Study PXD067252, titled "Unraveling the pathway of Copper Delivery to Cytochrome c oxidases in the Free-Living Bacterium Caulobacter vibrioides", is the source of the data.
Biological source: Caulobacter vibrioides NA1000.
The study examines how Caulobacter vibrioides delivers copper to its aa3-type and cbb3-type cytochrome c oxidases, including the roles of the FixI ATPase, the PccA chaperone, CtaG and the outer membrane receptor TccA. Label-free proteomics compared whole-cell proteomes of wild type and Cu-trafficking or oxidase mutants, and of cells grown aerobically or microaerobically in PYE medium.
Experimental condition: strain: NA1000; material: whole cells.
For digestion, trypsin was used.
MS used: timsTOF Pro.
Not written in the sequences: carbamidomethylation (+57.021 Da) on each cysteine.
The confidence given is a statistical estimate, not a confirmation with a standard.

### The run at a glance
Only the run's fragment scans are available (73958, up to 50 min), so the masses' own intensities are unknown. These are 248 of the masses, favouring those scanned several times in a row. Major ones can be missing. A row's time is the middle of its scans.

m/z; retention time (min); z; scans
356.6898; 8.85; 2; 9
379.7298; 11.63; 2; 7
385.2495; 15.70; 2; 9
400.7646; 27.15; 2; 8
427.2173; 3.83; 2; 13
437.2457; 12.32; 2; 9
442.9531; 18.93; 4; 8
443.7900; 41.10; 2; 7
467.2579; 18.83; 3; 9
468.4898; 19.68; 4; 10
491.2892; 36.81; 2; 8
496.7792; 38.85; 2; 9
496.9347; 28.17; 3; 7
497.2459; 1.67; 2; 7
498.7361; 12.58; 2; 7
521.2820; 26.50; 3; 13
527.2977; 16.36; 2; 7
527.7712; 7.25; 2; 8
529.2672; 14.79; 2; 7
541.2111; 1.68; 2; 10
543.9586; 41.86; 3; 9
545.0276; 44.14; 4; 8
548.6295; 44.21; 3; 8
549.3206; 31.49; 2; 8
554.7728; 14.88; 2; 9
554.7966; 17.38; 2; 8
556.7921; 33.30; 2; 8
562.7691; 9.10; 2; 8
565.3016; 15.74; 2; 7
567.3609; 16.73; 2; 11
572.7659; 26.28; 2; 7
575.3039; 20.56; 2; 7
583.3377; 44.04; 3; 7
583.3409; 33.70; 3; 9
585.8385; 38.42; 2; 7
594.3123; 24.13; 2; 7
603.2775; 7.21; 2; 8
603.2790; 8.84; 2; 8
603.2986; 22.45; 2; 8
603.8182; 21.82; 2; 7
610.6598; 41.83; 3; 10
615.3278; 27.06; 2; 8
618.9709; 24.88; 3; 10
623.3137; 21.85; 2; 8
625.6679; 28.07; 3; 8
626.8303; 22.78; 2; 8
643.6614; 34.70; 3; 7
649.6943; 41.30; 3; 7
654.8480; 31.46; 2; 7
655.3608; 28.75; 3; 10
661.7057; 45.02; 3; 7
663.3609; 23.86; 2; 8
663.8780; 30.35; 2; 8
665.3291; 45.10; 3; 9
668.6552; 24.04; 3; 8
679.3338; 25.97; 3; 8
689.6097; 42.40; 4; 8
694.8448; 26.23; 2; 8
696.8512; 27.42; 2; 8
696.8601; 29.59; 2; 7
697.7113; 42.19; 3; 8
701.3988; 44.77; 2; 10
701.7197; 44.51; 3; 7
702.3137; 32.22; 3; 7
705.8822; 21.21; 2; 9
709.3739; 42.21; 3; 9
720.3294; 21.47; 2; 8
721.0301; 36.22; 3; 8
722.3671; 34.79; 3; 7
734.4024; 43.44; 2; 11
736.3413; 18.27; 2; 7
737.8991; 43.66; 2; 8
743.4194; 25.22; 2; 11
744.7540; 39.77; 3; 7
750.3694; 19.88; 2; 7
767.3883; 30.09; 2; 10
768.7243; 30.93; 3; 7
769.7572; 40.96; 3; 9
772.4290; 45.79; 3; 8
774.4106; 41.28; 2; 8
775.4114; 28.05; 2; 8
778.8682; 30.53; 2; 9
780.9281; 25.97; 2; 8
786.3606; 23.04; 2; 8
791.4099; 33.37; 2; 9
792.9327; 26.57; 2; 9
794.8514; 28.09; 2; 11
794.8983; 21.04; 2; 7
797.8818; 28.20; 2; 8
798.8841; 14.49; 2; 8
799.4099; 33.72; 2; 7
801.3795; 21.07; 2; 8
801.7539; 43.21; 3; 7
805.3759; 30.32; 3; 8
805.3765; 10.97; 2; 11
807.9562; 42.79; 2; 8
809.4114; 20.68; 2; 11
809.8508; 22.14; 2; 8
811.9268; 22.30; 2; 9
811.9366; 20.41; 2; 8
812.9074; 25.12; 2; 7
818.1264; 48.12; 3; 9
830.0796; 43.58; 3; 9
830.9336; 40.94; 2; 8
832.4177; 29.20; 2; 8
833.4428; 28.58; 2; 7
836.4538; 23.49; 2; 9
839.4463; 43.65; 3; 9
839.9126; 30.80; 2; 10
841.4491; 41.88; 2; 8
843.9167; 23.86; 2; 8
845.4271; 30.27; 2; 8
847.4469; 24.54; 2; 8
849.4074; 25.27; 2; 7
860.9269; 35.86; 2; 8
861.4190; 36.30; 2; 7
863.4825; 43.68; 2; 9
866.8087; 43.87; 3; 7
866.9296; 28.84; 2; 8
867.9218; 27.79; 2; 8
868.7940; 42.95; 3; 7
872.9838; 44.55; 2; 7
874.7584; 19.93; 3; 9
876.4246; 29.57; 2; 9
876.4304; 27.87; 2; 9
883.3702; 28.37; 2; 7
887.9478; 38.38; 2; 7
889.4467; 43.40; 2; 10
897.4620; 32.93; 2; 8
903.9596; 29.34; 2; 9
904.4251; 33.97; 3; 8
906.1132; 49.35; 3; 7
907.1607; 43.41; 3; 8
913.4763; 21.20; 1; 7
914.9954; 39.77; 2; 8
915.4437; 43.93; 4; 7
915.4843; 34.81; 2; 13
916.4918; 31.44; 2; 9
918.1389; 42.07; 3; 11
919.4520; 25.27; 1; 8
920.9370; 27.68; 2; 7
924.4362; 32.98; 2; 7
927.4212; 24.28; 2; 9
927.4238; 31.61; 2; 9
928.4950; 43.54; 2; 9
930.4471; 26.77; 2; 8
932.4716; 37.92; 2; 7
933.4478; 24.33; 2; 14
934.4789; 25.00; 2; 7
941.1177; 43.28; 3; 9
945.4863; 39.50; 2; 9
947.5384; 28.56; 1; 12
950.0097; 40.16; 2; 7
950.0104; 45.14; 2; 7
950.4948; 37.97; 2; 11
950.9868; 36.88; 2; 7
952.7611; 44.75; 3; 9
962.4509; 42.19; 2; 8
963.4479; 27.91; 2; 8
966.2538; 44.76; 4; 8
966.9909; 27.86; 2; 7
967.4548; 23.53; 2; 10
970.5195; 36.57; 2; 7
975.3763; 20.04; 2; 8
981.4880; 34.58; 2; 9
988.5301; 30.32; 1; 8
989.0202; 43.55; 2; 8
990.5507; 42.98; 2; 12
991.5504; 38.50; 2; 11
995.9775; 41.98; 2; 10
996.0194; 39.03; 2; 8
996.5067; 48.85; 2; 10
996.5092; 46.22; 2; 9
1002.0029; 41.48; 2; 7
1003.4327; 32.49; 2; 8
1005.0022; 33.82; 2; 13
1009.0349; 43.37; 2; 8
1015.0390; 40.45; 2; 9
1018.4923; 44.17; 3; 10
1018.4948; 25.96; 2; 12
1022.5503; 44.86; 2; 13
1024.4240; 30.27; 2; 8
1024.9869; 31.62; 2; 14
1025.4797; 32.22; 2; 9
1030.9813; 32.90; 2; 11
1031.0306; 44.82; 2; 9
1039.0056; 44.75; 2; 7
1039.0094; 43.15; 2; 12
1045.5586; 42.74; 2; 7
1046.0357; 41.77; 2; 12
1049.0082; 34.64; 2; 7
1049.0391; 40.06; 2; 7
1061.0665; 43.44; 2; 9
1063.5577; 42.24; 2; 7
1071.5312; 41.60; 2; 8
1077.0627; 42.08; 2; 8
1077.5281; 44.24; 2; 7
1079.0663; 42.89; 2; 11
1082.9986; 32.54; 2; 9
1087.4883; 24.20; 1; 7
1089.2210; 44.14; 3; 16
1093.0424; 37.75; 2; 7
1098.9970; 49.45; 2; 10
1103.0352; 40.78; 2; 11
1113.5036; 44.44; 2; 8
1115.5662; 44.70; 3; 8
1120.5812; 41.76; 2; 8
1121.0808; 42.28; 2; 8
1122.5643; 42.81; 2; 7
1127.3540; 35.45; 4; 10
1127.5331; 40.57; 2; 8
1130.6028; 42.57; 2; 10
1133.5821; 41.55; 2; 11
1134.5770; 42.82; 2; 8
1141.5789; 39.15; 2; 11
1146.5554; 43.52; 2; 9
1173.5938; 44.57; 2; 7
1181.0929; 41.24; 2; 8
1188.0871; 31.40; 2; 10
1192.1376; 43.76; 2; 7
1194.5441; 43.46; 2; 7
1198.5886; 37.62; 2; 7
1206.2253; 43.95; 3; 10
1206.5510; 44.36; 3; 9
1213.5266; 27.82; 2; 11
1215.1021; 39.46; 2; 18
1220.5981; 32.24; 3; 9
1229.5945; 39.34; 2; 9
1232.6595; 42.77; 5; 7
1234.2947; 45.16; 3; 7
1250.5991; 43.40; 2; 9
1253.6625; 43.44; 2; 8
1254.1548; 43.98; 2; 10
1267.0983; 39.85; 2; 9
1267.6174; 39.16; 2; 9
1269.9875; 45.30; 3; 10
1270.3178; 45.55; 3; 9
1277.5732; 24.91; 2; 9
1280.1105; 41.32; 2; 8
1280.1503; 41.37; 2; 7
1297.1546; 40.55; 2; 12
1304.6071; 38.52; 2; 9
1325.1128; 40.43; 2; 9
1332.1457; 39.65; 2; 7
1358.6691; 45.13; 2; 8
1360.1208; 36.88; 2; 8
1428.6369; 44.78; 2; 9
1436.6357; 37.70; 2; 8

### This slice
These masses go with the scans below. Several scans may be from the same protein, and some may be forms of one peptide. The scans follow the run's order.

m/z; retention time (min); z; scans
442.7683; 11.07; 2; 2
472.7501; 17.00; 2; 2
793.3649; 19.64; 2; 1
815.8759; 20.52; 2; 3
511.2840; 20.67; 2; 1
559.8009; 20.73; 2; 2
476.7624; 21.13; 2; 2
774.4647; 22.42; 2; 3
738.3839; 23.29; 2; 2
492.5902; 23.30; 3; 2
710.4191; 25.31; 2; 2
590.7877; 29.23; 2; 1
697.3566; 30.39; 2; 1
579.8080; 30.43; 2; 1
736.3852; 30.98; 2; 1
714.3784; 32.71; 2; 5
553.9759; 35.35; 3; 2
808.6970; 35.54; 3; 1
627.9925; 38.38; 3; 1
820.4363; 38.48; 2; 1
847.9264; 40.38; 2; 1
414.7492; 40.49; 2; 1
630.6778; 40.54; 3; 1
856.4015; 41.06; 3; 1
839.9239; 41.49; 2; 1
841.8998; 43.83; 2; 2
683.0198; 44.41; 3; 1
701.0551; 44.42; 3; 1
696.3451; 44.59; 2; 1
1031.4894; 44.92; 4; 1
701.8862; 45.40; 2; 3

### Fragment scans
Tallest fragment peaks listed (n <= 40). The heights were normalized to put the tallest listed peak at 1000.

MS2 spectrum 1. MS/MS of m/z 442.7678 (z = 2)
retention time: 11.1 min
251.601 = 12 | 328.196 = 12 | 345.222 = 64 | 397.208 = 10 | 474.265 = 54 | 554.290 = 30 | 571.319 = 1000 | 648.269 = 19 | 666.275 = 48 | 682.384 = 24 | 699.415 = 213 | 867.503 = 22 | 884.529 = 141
Labelled peaks:
328.196: y3-NH3
345.222: y3
397.208: int. PEIG
474.265: y4
554.290: y5-NH3
571.319: y5
682.384: y6-NH3
699.415: y6
884.529: prec
Peptide call: GKKPEIGR, probability 99%

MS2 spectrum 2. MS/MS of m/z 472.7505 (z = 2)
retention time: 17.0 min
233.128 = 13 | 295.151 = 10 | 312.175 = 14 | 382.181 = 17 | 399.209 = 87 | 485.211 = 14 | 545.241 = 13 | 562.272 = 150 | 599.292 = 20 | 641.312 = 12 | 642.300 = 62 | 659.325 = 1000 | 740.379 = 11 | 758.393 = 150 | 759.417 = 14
Labelled peaks:
295.151: y2-NH3
312.175: y2
382.181: y3-NH3
399.209: y3
485.211: int. PYSH
545.241: y4-NH3
562.272: y4
641.312: y5-H2O
642.300: y5-NH3
659.325: y5
740.379: y6-H2O
758.393: y6
Peptide call: SVVPYSHR, probability 99%

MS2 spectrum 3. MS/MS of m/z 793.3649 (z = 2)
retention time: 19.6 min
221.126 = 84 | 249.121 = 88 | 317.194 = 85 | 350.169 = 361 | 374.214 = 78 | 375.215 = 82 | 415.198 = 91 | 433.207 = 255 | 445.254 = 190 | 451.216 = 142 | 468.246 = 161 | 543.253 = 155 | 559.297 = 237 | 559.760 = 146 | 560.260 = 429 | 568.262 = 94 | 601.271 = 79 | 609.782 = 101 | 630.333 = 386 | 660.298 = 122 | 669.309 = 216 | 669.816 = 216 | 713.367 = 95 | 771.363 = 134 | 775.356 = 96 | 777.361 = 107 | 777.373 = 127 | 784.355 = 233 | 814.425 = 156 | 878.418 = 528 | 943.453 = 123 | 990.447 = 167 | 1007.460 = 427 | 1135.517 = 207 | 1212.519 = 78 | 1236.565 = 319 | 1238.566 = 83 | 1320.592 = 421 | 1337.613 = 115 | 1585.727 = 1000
Labelled peaks:
221.126: a2
249.121: b2
317.194: y3
350.169: b3
374.214: y4
433.207: b4-H2O
445.254: y5
451.216: b4
559.297: y6
568.262: y11 2+
609.782: y12-H2O 2+
630.333: y7
660.298: y13-H2O 2+
669.309: y13 2+
669.816: y13 2+ isotope
713.367: y8-CH4SO
777.373: y8
784.355: prec-H2O 2+
878.418: y9
943.453: y10-CH4SO
1007.460: y10
1135.517: y11
1212.519: b11
1236.565: y12
1320.592: y13-NH3
1337.613: y13
1585.727: prec
Peptide call: TFTTQETM[Oxidation]ANAGAAR, probability 99%

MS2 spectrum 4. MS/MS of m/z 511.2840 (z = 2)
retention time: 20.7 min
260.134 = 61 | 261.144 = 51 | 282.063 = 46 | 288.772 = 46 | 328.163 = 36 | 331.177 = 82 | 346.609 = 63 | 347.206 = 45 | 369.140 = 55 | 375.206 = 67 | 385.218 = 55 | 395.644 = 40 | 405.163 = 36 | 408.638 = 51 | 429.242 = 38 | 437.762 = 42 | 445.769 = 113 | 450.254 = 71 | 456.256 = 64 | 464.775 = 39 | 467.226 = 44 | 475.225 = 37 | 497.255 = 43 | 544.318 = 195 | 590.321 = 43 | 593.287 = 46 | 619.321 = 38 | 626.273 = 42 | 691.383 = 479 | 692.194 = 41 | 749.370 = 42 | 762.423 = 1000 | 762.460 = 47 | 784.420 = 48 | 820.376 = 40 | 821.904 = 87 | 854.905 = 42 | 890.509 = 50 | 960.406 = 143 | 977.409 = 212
Labelled peaks:
331.177: b3
347.206: int. KAF
445.769: y8 2+
456.256: y4-NH3
544.318: y5
691.383: y6
762.423: y7
890.509: y8
Peptide call: MKAFAQAVR, probability 99%

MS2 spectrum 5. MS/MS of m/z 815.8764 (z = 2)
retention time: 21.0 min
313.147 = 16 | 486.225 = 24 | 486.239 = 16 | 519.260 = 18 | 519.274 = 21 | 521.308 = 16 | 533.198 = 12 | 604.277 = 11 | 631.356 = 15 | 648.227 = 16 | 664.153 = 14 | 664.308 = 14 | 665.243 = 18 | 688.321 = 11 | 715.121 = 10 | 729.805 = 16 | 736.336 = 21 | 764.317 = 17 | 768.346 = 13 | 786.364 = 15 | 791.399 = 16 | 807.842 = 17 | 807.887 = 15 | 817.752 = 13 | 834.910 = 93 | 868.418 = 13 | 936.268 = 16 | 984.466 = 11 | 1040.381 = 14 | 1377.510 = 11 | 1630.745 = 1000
Labelled peaks: -
Peptide call: none found

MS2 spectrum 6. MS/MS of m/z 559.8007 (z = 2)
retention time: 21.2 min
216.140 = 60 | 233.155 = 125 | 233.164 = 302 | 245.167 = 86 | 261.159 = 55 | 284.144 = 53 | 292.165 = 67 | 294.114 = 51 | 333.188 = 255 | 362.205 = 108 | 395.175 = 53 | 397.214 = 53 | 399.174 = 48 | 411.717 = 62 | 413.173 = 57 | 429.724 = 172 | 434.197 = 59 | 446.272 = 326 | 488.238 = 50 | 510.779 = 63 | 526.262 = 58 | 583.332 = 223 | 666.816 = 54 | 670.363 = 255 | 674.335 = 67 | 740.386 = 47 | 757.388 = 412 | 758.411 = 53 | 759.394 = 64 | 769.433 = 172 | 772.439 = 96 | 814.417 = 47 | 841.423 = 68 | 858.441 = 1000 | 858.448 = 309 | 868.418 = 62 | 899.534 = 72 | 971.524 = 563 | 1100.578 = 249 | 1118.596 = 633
Labelled peaks:
233.164: a2
261.159: b2
292.165: y5 2+
333.188: y3
362.205: b3
413.173: int. TSSH
429.724: y8 2+
446.272: y4
583.332: y5
670.363: y6
757.388: y7
841.423: y8-NH3
858.441: y8
971.524: y9
1118.596: prec
Peptide call: FLTSSHIASR, probability 99%

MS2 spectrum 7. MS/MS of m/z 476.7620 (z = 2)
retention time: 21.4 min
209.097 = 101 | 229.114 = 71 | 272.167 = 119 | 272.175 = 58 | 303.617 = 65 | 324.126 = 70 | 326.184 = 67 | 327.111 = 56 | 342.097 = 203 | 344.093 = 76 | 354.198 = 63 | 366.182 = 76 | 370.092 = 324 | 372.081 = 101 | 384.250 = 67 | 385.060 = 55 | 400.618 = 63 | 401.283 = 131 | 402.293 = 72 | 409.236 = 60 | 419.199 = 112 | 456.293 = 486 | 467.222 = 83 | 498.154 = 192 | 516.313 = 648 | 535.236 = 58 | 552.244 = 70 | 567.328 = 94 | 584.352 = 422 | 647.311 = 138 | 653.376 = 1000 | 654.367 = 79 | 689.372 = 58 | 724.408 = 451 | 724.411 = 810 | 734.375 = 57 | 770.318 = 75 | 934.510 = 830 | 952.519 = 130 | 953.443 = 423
Labelled peaks:
229.114: b2
354.198: y6-NH3 2+
401.283: y3
419.199: b4-H2O
516.313: y4
552.244: b5
647.311: b6-H2O
653.376: y5
724.411: y6
952.519: prec
Peptide call: EVAHDILR, probability 95%

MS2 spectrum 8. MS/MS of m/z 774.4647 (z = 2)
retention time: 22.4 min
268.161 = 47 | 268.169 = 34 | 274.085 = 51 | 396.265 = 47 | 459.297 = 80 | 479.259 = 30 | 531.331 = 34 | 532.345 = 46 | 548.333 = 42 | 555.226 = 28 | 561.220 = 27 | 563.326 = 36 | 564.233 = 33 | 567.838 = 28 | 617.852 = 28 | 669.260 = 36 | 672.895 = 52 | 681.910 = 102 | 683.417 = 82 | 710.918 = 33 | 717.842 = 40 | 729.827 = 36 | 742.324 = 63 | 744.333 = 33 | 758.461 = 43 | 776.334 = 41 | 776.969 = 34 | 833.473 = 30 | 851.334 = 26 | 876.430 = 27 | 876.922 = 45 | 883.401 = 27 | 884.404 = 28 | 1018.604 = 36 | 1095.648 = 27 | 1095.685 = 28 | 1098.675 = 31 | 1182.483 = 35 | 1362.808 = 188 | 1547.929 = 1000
Labelled peaks:
396.265: b4
459.297: y4
548.333: y10 2+
567.838: y11-H2O 2+
672.895: y13-H2O 2+
681.910: y13 2+
1018.604: b10
1095.648: y10
1362.808: y13
1547.929: prec
Peptide call: GKPLGPIQQVAPSKK, probability 90%

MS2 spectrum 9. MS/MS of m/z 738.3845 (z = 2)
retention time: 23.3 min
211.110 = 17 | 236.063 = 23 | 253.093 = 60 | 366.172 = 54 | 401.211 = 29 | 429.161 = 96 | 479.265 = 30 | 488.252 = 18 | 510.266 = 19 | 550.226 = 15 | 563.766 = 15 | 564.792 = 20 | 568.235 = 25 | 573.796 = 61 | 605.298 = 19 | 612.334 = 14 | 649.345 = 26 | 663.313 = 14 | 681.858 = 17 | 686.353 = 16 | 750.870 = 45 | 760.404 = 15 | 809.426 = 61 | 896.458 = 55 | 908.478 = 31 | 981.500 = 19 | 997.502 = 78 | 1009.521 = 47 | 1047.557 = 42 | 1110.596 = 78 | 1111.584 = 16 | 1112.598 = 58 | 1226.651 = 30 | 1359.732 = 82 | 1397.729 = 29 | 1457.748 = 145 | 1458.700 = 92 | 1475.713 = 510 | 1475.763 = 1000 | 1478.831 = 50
Labelled peaks:
253.093: b2
366.172: b3
401.211: y3
479.265: b4
488.252: y4
612.334: y11 2+
809.426: y7
896.458: y8
997.502: y9
1110.596: y10
1475.763: prec
Peptide call: DHILTSHALSPER, probability 99%

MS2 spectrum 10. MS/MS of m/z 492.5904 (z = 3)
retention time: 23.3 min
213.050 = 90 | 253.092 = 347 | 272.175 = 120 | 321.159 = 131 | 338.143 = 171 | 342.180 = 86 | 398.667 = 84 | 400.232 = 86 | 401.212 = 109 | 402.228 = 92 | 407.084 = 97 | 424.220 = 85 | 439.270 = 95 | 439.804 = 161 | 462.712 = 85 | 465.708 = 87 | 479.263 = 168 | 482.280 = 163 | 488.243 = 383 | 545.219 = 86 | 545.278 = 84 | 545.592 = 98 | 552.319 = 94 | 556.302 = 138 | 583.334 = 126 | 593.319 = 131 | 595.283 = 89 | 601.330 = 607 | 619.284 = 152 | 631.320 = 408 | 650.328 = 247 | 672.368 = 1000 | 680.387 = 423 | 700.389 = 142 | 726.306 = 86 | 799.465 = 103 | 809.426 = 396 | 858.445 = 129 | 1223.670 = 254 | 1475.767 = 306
The same neutral mass as scan 9, at another charge and at about the same time. Shared peaks include scan 9's b2, b4, y3, y4 and y7.
Labelled peaks:
253.092: b2
401.212: y3
479.263: b4
488.243: y4
601.330: y5
672.368: y6
809.426: y7
1223.670: y11
Peptide call: DHILTSHALSPER, probability 99%

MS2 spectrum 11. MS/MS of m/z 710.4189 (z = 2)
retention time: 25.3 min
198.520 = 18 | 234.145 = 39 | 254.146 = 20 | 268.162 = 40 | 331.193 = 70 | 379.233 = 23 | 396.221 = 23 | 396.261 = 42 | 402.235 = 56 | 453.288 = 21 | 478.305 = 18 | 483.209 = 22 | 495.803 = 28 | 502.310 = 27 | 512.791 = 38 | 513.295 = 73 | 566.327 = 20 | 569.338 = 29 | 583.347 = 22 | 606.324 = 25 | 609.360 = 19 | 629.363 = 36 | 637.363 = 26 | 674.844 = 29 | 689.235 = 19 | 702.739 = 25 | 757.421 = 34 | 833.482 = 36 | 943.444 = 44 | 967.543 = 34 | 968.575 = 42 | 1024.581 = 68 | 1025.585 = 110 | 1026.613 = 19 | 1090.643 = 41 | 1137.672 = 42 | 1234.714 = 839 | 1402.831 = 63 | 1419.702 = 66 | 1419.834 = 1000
Relative to scan 8, the neutral mass is about 128.09 Da lighter. The peaks in common include that scan's b4. Moved by the same mass: scan 8's y10 to 967.543 (y9 here), y13 to 1234.714 (y12 here).
Labelled peaks:
234.145: y2
331.193: y3
379.233: b4-NH3
396.261: b4
402.235: y4
453.288: b5
478.305: int. PLGPI
512.791: y10 2+
566.327: int. PIQQV
569.338: y11 2+
609.360: y12-NH3 2+
629.363: y6
637.363: b13 2+
757.421: y7
967.543: y9
1024.581: y10
1137.672: y11
1234.714: y12
1419.834: prec
Peptide call: GKPLGPIQQVAPSK, probability 99%

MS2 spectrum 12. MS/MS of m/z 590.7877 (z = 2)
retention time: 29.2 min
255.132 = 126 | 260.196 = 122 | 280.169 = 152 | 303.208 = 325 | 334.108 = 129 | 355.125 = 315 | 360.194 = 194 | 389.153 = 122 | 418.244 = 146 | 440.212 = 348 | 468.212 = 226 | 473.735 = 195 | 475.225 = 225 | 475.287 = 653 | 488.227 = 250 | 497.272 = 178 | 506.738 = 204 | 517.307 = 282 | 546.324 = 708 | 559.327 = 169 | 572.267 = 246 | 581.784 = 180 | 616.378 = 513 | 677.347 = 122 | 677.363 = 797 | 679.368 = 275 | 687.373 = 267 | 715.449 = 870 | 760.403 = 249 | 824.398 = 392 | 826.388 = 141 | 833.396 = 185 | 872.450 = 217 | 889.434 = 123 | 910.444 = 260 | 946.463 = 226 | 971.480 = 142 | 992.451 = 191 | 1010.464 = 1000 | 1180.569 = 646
Labelled peaks:
260.196: y2
334.108: int. GEM[Oxidation]
440.212: b5-CH4SO
475.287: y4
546.324: y5
581.784: prec-H2O 2+
677.363: y6
760.403: y7-CH4SO
824.398: y7
946.463: y9-CH4SO
992.451: y9-H2O
1010.464: y9
1180.569: prec
Peptide call: GLGEM[Oxidation]MASQLK, probability 98%

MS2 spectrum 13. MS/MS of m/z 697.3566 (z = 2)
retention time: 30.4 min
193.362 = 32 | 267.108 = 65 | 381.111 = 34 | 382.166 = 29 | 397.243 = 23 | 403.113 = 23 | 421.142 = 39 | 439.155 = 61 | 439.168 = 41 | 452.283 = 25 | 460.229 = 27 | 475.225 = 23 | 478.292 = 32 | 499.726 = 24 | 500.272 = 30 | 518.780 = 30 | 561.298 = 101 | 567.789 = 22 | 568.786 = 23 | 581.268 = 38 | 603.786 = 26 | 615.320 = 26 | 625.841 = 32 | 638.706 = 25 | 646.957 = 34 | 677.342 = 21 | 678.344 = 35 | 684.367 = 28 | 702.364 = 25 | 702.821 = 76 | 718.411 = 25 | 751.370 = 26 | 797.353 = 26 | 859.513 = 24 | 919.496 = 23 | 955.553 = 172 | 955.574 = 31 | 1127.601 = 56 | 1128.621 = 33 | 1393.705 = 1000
Labelled peaks:
267.108: b2
421.142: b4-H2O
439.155: b4
452.283: int. PALLG
561.298: y5
955.553: y9
1127.601: y11
1393.705: prec
Peptide call: HEGDPALLGDTIR, probability 90%

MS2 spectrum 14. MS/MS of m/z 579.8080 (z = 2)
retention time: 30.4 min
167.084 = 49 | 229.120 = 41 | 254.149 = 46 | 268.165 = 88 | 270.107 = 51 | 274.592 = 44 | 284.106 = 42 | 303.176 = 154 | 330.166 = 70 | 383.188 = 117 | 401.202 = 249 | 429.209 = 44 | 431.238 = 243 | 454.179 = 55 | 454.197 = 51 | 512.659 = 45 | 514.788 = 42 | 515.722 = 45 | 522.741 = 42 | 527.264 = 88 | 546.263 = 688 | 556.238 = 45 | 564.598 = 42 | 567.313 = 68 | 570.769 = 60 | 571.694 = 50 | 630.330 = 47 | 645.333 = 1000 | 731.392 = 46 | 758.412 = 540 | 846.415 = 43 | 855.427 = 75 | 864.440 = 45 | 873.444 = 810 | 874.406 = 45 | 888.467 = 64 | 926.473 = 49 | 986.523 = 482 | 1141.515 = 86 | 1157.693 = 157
Labelled peaks:
229.120: int. ID
268.165: b3-H2O
303.176: y3
330.166: int. TID
383.188: b4-H2O
401.202: b4
431.238: y4
546.263: y5
645.333: y6
758.412: y7
855.427: y8-H2O
873.444: y8
986.523: y9
Peptide call: ATIDLVDQAGR, probability 99%

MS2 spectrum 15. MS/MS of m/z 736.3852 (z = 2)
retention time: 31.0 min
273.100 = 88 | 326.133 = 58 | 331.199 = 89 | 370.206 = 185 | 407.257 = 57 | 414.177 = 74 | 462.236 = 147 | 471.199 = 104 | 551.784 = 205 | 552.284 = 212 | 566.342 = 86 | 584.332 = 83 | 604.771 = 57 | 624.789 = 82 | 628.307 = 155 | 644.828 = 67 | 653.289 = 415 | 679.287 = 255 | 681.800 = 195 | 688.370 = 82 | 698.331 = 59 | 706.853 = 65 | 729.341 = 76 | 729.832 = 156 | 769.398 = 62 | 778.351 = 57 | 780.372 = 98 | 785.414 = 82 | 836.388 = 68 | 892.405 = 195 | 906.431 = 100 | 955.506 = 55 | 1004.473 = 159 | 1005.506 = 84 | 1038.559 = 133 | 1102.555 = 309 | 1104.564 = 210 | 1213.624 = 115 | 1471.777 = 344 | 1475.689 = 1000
Labelled peaks:
370.206: b4
551.784: y10 2+
552.284: y10 2+ isotope
688.370: y6
906.431: y8
1005.506: y9
1038.559: y10-CH4SO
1102.555: y10
Peptide call: ALGQPVM[Oxidation]AEVDAVR, probability 90%

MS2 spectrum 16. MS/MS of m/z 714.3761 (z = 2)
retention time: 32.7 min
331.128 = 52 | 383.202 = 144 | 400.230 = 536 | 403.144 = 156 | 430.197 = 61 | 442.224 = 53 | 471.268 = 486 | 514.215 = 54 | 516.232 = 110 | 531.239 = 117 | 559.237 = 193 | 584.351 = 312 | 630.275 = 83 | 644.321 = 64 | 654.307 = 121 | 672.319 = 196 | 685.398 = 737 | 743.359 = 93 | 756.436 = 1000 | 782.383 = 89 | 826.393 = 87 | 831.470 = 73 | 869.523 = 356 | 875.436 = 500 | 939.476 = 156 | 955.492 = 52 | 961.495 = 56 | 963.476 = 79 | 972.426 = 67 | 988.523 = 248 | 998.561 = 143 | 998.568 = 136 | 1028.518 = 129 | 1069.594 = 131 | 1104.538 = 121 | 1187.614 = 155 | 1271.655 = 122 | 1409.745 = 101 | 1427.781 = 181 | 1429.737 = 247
Labelled peaks:
383.202: y3-NH3
400.230: y3
403.144: int. SDAE
430.197: b5
471.268: y4
531.239: a6
559.237: b6
584.351: y5
644.321: a7
654.307: b7-H2O
672.319: b7
685.398: y6
743.359: b8
756.436: y7
826.393: b9-H2O
869.523: y8
939.476: b10-H2O
998.561: y9
1028.518: b11
1069.594: y10
1271.655: y12
Peptide call: GVSDAEIATLAPQR, probability 99%

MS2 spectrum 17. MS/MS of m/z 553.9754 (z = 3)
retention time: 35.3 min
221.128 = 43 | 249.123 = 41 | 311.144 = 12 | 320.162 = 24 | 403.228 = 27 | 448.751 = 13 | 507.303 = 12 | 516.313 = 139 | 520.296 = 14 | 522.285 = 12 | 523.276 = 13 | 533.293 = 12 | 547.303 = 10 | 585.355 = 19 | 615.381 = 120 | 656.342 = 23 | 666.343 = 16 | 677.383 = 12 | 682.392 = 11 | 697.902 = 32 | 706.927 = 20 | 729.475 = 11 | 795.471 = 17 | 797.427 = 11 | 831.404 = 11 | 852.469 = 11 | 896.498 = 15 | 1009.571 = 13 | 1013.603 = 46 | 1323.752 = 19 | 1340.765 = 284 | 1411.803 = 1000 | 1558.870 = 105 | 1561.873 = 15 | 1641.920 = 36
Labelled peaks:
221.128: a2
249.123: b2
320.162: b3
403.228: y3
507.303: y9 2+
516.313: y4
520.296: y14 3+
523.276: b10 2+
585.355: y10 2+
615.381: y5
677.383: b13-NH3 2+
831.404: b8
1013.603: y9
1323.752: y12-NH3
1340.765: y12
1411.803: y13
1558.870: y14
Peptide call: TFAGNRPSTLVLLDR, probability 99%

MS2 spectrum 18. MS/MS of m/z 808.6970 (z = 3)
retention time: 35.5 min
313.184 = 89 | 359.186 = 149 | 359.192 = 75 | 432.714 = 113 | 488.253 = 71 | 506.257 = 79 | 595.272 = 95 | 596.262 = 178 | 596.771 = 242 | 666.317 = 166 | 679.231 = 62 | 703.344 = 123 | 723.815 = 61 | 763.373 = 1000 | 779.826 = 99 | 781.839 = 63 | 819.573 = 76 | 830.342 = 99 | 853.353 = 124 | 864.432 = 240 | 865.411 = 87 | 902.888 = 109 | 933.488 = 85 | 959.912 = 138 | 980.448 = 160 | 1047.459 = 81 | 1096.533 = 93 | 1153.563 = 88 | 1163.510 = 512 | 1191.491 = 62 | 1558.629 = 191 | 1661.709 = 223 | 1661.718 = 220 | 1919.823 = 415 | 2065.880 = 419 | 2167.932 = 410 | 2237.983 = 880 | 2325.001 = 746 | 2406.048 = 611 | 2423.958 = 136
Labelled peaks:
359.192: b4
432.714: y7 2+
488.253: b5-H2O
506.257: b5
595.272: y4
596.262: y10 2+
666.317: y5
763.373: y6
779.826: y13 2+
853.353: y14 2+
864.432: y7
902.888: y15 2+
959.912: y16 2+
1558.629: y13
1661.709: b15
2065.880: y17
2237.983: y19
2325.001: y20
Peptide call: VSATFNVFHDDPDDTPAEQYR, probability 99%

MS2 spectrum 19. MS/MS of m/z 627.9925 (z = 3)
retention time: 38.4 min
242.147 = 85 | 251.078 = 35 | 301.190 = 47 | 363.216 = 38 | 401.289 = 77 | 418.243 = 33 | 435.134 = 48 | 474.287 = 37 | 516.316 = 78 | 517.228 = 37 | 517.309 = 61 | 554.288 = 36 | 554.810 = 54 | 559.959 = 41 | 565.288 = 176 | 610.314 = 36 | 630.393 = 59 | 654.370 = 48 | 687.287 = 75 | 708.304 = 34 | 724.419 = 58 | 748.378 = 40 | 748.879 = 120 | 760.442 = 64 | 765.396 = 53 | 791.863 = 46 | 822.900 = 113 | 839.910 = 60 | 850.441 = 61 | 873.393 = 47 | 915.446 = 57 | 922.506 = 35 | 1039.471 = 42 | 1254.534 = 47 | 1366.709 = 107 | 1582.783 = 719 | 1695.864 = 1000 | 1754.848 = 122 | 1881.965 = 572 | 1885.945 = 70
Relative to scan 7, the neutral mass is about 929.45 Da heavier. Recurring here: that scan's y3, y4 and y6.
Labelled peaks:
401.289: y3
516.316: y4
554.810: y9 2+
724.419: y6
748.378: y12 2+
1366.709: y11
1582.783: y13
1695.864: y14
1881.965: prec
Peptide call: SVLSEEEREVAHDILR, probability 99%

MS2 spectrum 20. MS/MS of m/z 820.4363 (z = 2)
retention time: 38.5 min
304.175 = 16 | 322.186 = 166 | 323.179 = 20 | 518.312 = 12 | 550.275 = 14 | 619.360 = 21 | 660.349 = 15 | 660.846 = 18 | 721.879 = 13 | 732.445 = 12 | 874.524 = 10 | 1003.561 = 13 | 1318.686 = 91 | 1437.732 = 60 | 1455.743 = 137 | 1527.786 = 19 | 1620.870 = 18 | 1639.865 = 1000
Labelled peaks:
304.175: b3-H2O
322.186: b3
518.312: y4
550.275: b5
619.360: y5
732.445: y6
874.524: y8
1003.561: y9
1318.686: y12
1437.732: y13-H2O
1455.743: y13
1639.865: prec
Peptide call: IAHPMSEAALTMVLR, probability 99%

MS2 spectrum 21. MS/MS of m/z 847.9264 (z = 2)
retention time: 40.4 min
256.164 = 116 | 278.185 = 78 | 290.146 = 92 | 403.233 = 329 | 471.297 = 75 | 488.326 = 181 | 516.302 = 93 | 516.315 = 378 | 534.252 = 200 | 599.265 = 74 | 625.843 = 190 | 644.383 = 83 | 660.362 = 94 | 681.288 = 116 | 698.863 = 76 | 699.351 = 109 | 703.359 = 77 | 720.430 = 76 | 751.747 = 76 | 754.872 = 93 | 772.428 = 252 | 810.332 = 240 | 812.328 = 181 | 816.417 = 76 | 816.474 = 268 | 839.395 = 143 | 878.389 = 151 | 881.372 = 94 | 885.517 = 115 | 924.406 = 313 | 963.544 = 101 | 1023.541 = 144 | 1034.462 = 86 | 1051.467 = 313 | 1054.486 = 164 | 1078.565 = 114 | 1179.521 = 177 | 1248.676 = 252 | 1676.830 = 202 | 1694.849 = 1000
Labelled peaks:
256.164: b3
290.146: int. AAF
403.233: b4
516.315: b5
534.252: y5
644.383: b6
681.288: y6
772.428: b7
810.332: y7
839.395: prec-NH3 2+
885.517: b8
1034.462: y9-NH3
1051.467: y9
1179.521: y10
Peptide call: LAAFLQQLEM[Oxidation]ESNGK, probability 99%
Likely co-fragmented peptide: ITSNAEDFPAFIVNR, charge 2, m/z 847.43; its peaks: y7 816.474, b8 878.389, y8 963.544, y9 1078.565

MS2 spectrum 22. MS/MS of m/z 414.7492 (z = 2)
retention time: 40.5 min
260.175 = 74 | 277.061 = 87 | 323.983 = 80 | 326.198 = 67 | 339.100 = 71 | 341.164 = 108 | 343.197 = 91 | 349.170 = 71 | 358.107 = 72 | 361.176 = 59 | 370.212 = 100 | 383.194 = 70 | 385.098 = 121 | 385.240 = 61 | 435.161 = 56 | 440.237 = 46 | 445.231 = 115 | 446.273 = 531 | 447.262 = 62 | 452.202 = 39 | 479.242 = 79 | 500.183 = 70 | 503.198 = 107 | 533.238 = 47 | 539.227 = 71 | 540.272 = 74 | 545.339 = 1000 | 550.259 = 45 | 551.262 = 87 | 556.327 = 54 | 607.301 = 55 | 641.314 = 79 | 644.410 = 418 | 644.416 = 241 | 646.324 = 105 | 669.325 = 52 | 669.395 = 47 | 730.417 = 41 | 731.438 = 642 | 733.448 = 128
Labelled peaks:
446.273: y4
545.339: y5
644.410: y6
731.438: y7
Peptide call: PSVVVTAR, probability 98%

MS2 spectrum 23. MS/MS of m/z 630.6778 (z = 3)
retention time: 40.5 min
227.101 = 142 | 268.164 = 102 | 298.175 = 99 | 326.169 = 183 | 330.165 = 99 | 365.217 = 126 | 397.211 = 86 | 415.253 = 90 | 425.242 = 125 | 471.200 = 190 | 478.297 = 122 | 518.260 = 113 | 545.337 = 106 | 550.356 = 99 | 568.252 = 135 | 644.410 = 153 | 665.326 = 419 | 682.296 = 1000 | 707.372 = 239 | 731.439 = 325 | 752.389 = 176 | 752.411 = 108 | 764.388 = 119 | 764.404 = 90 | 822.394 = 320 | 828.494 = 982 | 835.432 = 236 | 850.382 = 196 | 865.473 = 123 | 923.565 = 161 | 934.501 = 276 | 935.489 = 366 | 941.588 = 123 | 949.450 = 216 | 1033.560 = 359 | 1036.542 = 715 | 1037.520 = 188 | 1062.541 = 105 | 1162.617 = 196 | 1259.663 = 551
Compared with scan 22, this peptide measures about 1061.53 Da heavier. Shared peaks include scan 22's y5, y6 and y7.
Labelled peaks:
227.101: b4-H2O 2+
268.164: int. PAV
298.175: int. LPS
471.200: b4
545.337: y5
568.252: b5
644.410: y6
682.296: b6
731.439: y7
822.394: a8
828.494: y8
850.382: b8
923.565: y9-H2O
941.588: y9
949.450: b9
1062.541: b10
Peptide call: DHAFPNPAVLPSVVVTAR, probability 99%

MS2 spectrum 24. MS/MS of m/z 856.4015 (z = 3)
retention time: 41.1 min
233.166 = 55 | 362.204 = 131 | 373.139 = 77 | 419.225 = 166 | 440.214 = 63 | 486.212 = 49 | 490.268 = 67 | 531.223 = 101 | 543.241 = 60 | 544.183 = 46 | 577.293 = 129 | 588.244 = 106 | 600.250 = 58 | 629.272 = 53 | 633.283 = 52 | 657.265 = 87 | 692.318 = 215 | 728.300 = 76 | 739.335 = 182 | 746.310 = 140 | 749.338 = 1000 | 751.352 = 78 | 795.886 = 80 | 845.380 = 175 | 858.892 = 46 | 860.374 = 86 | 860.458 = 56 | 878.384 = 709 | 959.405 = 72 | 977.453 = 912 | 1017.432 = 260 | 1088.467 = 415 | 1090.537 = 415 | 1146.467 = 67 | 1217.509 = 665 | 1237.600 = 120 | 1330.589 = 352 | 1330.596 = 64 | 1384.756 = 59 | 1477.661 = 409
Labelled peaks:
362.204: y4
419.225: y5
531.223: b5
577.293: y7
588.244: b6
657.265: b7-H2O
692.318: y8
728.300: b8-H2O
746.310: b8
749.338: y9
795.886: y17-NH3 2+
845.380: b9
860.374: y10-H2O
878.384: y10
977.453: y11
1017.432: b11
1088.467: b12
1090.537: y12
1217.509: b13
1237.600: y13
1330.596: b14
1477.661: b15
Peptide call: LADCAGSAVDGAELFIVEGDSAGGSAK, probability 99%

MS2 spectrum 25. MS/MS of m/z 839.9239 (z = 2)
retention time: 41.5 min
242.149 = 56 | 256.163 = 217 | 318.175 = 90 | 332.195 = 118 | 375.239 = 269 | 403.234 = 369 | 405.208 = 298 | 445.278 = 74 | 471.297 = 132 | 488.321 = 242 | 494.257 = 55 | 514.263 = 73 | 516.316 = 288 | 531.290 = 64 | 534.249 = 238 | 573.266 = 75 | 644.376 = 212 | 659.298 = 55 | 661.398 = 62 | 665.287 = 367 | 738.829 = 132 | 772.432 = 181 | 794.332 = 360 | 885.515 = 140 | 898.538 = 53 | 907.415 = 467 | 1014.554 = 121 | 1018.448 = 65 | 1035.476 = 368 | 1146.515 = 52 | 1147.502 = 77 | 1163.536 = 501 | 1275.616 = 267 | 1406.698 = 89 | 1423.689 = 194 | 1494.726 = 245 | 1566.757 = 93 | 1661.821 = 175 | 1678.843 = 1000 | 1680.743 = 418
Compared with scan 21, this peptide measures about 16.00 Da lighter. Shared peaks include that scan's b3, b4, b5, b6, b7, b8 and y5. Shifted by that mass: scan 21's y6 to 665.287, y7 to 794.332, y9 to 1035.476, y10 to 1163.536.
Labelled peaks:
242.149: int. LQ
256.163: b3
318.175: y3
332.195: int. AFL
375.239: a4
403.234: b4
405.208: y4
488.321: a5
516.316: b5
534.249: y5
573.266: y10-H2O 2+
644.376: b6
665.287: y6
772.432: b7
794.332: y7
885.515: b8
907.415: y8
1014.554: b9
1018.448: y9-NH3
1035.476: y9
1146.515: y10-NH3
1163.536: y10
1423.689: y12
1494.726: y13
1678.843: prec
Peptide call: LAAFLQQLEMESNGK, probability 99%

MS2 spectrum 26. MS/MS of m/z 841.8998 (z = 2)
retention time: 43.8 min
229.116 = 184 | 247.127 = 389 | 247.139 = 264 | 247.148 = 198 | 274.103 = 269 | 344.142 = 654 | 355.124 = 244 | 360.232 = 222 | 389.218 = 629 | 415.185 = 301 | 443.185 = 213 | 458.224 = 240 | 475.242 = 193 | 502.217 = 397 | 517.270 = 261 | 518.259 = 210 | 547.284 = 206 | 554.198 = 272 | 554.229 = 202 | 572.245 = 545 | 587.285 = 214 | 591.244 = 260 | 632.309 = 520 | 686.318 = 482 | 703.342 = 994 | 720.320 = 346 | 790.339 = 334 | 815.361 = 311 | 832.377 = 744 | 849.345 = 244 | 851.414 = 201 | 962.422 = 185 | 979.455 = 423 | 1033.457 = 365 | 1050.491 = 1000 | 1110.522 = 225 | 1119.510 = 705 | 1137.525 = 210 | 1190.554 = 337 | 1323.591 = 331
Labelled peaks:
229.116: y2-H2O
247.127: y2
274.103: int. SAD
389.218: b3
415.185: int. ADLD
475.242: y4
518.259: b4
632.309: b5
686.318: b6-NH3
703.342: b6
815.361: b7-NH3
832.377: b7
851.414: y8
962.422: b8-NH3
979.455: b8
1033.457: b9-NH3
1050.491: b9
1119.510: b10-H2O
1137.525: b10
1190.554: b11-H2O
1323.591: b12
Peptide call: FIQENAEFASADLDL, probability 99%

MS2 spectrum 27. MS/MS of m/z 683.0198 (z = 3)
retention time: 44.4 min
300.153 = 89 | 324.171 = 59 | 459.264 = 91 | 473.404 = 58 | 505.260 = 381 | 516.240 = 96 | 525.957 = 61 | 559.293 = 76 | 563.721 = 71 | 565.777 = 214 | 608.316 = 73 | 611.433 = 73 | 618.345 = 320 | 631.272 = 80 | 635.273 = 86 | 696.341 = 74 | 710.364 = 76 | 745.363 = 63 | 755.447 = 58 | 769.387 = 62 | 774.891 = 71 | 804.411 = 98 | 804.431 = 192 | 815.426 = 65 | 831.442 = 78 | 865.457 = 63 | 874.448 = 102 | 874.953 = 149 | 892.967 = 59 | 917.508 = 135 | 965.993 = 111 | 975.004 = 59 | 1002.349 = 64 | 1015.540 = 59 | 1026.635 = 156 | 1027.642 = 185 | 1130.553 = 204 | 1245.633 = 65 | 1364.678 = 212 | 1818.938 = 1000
Labelled peaks:
300.153: b3
459.264: y8 2+
505.260: y5
565.777: b10 2+
618.345: y6
696.341: y12 2+
804.431: y7
815.426: b14 2+
865.457: y15-H2O 2+
874.448: y15 2+
874.953: y15 2+ isotope
917.508: y8
965.993: y17-NH3 2+
1015.540: b9
1130.553: b10
1818.938: y16
Peptide call: VEASLRDPFDLWLSSSPK, probability 99%

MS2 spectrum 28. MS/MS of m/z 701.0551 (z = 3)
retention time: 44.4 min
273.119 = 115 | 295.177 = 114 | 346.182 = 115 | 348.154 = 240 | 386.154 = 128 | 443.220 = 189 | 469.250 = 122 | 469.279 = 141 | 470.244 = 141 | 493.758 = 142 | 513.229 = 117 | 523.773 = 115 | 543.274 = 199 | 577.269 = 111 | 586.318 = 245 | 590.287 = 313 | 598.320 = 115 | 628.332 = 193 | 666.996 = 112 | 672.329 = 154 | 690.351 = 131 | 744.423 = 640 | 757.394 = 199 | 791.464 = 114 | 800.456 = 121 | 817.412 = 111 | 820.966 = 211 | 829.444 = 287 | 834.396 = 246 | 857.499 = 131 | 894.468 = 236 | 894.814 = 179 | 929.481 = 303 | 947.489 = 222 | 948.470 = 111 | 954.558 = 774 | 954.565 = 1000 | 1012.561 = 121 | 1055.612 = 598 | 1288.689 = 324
Labelled peaks:
273.119: int. GAGS
348.154: b3
443.220: b4-H2O
469.279: y9-NH3 2+
628.332: y6-NH3
672.329: b7-H2O
690.351: b7
744.423: y7
820.966: y17 2+
834.396: b9
857.499: y8
929.481: b10-H2O
947.489: b10
954.565: y9
1055.612: y10
Peptide call: EAFITGAGSLVTPIVQVDGVK, probability 90%

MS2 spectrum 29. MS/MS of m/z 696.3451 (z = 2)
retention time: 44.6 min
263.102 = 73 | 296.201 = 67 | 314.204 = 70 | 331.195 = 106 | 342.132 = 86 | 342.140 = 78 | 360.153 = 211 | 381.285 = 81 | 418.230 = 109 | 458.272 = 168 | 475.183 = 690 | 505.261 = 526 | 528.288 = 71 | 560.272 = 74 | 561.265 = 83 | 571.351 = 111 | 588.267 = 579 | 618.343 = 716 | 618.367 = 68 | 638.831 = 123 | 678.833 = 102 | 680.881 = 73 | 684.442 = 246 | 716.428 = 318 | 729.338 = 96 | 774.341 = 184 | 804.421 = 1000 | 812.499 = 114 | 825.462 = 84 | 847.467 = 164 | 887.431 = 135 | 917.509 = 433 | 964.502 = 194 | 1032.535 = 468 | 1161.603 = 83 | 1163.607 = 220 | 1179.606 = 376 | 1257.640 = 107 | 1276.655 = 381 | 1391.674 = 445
Relative to scan 27, this peptide measures about 655.36 Da lighter. Shared peaks include scan 27's y5, y6, y7 and y8. Shifted by that mass: scan 27's b10 to 475.183 (b4 here).
Labelled peaks:
263.102: int. FD
331.195: y3
342.140: b3-H2O
360.153: b3
418.230: y4
475.183: b4
505.261: y5
560.272: a5
588.267: b5
618.343: y6
638.831: y11 2+
774.341: b6
804.421: y7
887.431: b7
917.509: y8
1032.535: y9
1161.603: y10-H2O
1179.606: y10
1276.655: y11
1391.674: prec
Peptide call: DPFDLWLSSSPK, probability 99%

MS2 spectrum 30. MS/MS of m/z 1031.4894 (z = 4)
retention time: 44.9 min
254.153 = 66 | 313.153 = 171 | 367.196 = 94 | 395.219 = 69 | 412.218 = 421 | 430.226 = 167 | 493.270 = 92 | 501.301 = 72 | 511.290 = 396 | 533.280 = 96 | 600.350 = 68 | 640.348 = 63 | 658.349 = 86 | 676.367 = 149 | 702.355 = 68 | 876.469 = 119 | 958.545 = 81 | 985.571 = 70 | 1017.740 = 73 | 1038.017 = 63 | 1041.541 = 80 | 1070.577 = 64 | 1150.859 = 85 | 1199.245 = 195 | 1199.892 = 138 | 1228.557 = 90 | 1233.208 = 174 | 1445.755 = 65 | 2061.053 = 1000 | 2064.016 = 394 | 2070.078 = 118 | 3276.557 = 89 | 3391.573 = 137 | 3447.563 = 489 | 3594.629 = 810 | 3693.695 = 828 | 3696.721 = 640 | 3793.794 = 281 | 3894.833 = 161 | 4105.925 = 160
Labelled peaks:
313.153: b4-H2O
412.218: b5-H2O
430.226: b5
511.290: b6-H2O
658.349: b7-H2O
676.367: b7
3447.563: y31
3594.629: y32
3693.695: y33
Peptide call: GTATVVFGDEGTNVQHAYFQCMHQGTDITPMELIGVAK, probability 60%

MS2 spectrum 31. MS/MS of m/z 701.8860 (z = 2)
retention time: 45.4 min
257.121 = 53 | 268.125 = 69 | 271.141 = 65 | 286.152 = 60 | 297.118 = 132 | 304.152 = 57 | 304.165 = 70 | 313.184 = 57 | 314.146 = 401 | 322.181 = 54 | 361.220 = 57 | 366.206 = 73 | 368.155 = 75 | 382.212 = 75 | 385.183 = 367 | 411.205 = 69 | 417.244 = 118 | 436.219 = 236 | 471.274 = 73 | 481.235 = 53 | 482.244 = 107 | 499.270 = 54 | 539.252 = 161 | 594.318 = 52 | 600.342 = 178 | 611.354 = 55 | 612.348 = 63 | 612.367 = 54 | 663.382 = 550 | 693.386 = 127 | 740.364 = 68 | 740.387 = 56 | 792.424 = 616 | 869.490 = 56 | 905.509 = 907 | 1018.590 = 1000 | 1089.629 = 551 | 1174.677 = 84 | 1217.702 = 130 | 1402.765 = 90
Labelled peaks:
271.141: int. AQA
286.152: a3
297.118: b3-NH3
304.165: y2
313.184: int. QAL
314.146: b3
368.155: b4-NH3
385.183: b4
417.244: y3
481.235: b5-NH3
594.318: b6-NH3
600.342: y10-H2O 2+
611.354: b6
663.382: y5
740.387: b7
792.424: y6
905.509: y7
1018.590: y8
1089.629: y9
1217.702: y10
1402.765: prec
Peptide call: NAQALLEFVIER, probability 99%

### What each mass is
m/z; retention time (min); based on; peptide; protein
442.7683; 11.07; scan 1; GKKPEIGR; parE
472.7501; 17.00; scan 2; SVVPYSHR; pgi
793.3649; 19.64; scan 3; TFTTQETM[Oxidation]ANAGAAR; pgi
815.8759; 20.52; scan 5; unknown; -
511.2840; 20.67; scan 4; MKAFAQAVR; pgi
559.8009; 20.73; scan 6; FLTSSHIASR; DUF2336 domain-containing protein (A0A0H3CC06)
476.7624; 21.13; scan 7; EVAHDILR; DUF2336 domain-containing protein (A0A0H3CC06)
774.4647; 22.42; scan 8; GKPLGPIQQVAPSKK; parE
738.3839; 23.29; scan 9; DHILTSHALSPER; DUF2336 domain-containing protein (A0A0H3CC06)
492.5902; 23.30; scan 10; DHILTSHALSPER; DUF2336 domain-containing protein (A0A0H3CC06)
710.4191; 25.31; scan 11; GKPLGPIQQVAPSK; parE
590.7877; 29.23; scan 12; GLGEM[Oxidation]MASQLK; parE
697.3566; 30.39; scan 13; HEGDPALLGDTIR; AraC-family transcriptional regulator (A0A0H3CCK2)
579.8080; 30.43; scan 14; ATIDLVDQAGR; DUF2336 domain-containing protein (A0A0H3CC06)
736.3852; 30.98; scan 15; ALGQPVM[Oxidation]AEVDAVR; pgi
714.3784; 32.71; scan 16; GVSDAEIATLAPQR; pgi
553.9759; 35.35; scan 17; TFAGNRPSTLVLLDR; pgi
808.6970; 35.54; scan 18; VSATFNVFHDDPDDTPAEQYR; AraC-family transcriptional regulator (A0A0H3CCK2)
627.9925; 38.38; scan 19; SVLSEEEREVAHDILR; DUF2336 domain-containing protein (A0A0H3CC06)
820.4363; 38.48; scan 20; IAHPMSEAALTMVLR; Probable branched-chain-amino-acid aminotransferase (A0A0H3CAD9)
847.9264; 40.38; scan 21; LAAFLQQLEM[Oxidation]ESNGK; pgi
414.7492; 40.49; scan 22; PSVVVTAR; Probable branched-chain-amino-acid aminotransferase (A0A0H3CAD9)
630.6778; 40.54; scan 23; DHAFPNPAVLPSVVVTAR; Probable branched-chain-amino-acid aminotransferase (A0A0H3CAD9)
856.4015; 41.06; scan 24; LADCAGSAVDGAELFIVEGDSAGGSAK; parE
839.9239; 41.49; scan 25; LAAFLQQLEMESNGK; pgi
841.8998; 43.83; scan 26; FIQENAEFASADLDL; parE
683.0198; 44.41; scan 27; VEASLRDPFDLWLSSSPK; parE
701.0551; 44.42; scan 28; EAFITGAGSLVTPIVQVDGVK; Probable branched-chain-amino-acid aminotransferase (A0A0H3CAD9)
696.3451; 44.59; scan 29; DPFDLWLSSSPK; parE
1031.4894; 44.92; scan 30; GTATVVFGDEGTNVQHAYFQCMHQGTDITPMELIGVAK (uncertain); pgi, if the peptide is right
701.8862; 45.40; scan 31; NAQALLEFVIER; parE

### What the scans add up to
- Scans 1, 8, 11, 12, 24, 26, 27, 29 and 31: 9 peptides of DNA topoisomerase 4 subunit B (parE, O54479). These scans cover residues 198-212, 409-438, 466-492, 620-627, 630-640 and 681-695 of its 695 residues.
- Scans 2, 3, 4, 15, 16, 17, 21 and 25: 7 peptides of Glucose-6-phosphate isomerase (pgi, B8GY92). These scans cover residues 106-119, 122-130, 204-218, 328-335, 339-353 and 442-470 of its 539 residues. Scan 30 may belong here too.
- Scans 6, 7, 9, 10, 14 and 19: 5 peptides of DUF2336 domain-containing protein (CCNA_02408, A0A0H3CC06). These scans cover residues 39-54, 204-216, 228-238 and 346-355 of its 377 residues.
- Scans 13 and 18: 2 peptides of AraC-family transcriptional regulator (CCNA_02611, A0A0H3CCK2). These scans cover residues 158-170 and 185-205 of its 296 residues.
- Scans 20, 22, 23 and 28: 4 peptides of Probable branched-chain-amino-acid aminotransferase (CCNA_01818, A0A0H3CAD9). These scans cover residues 62-76, 101-118 and 241-261 of its 287 residues.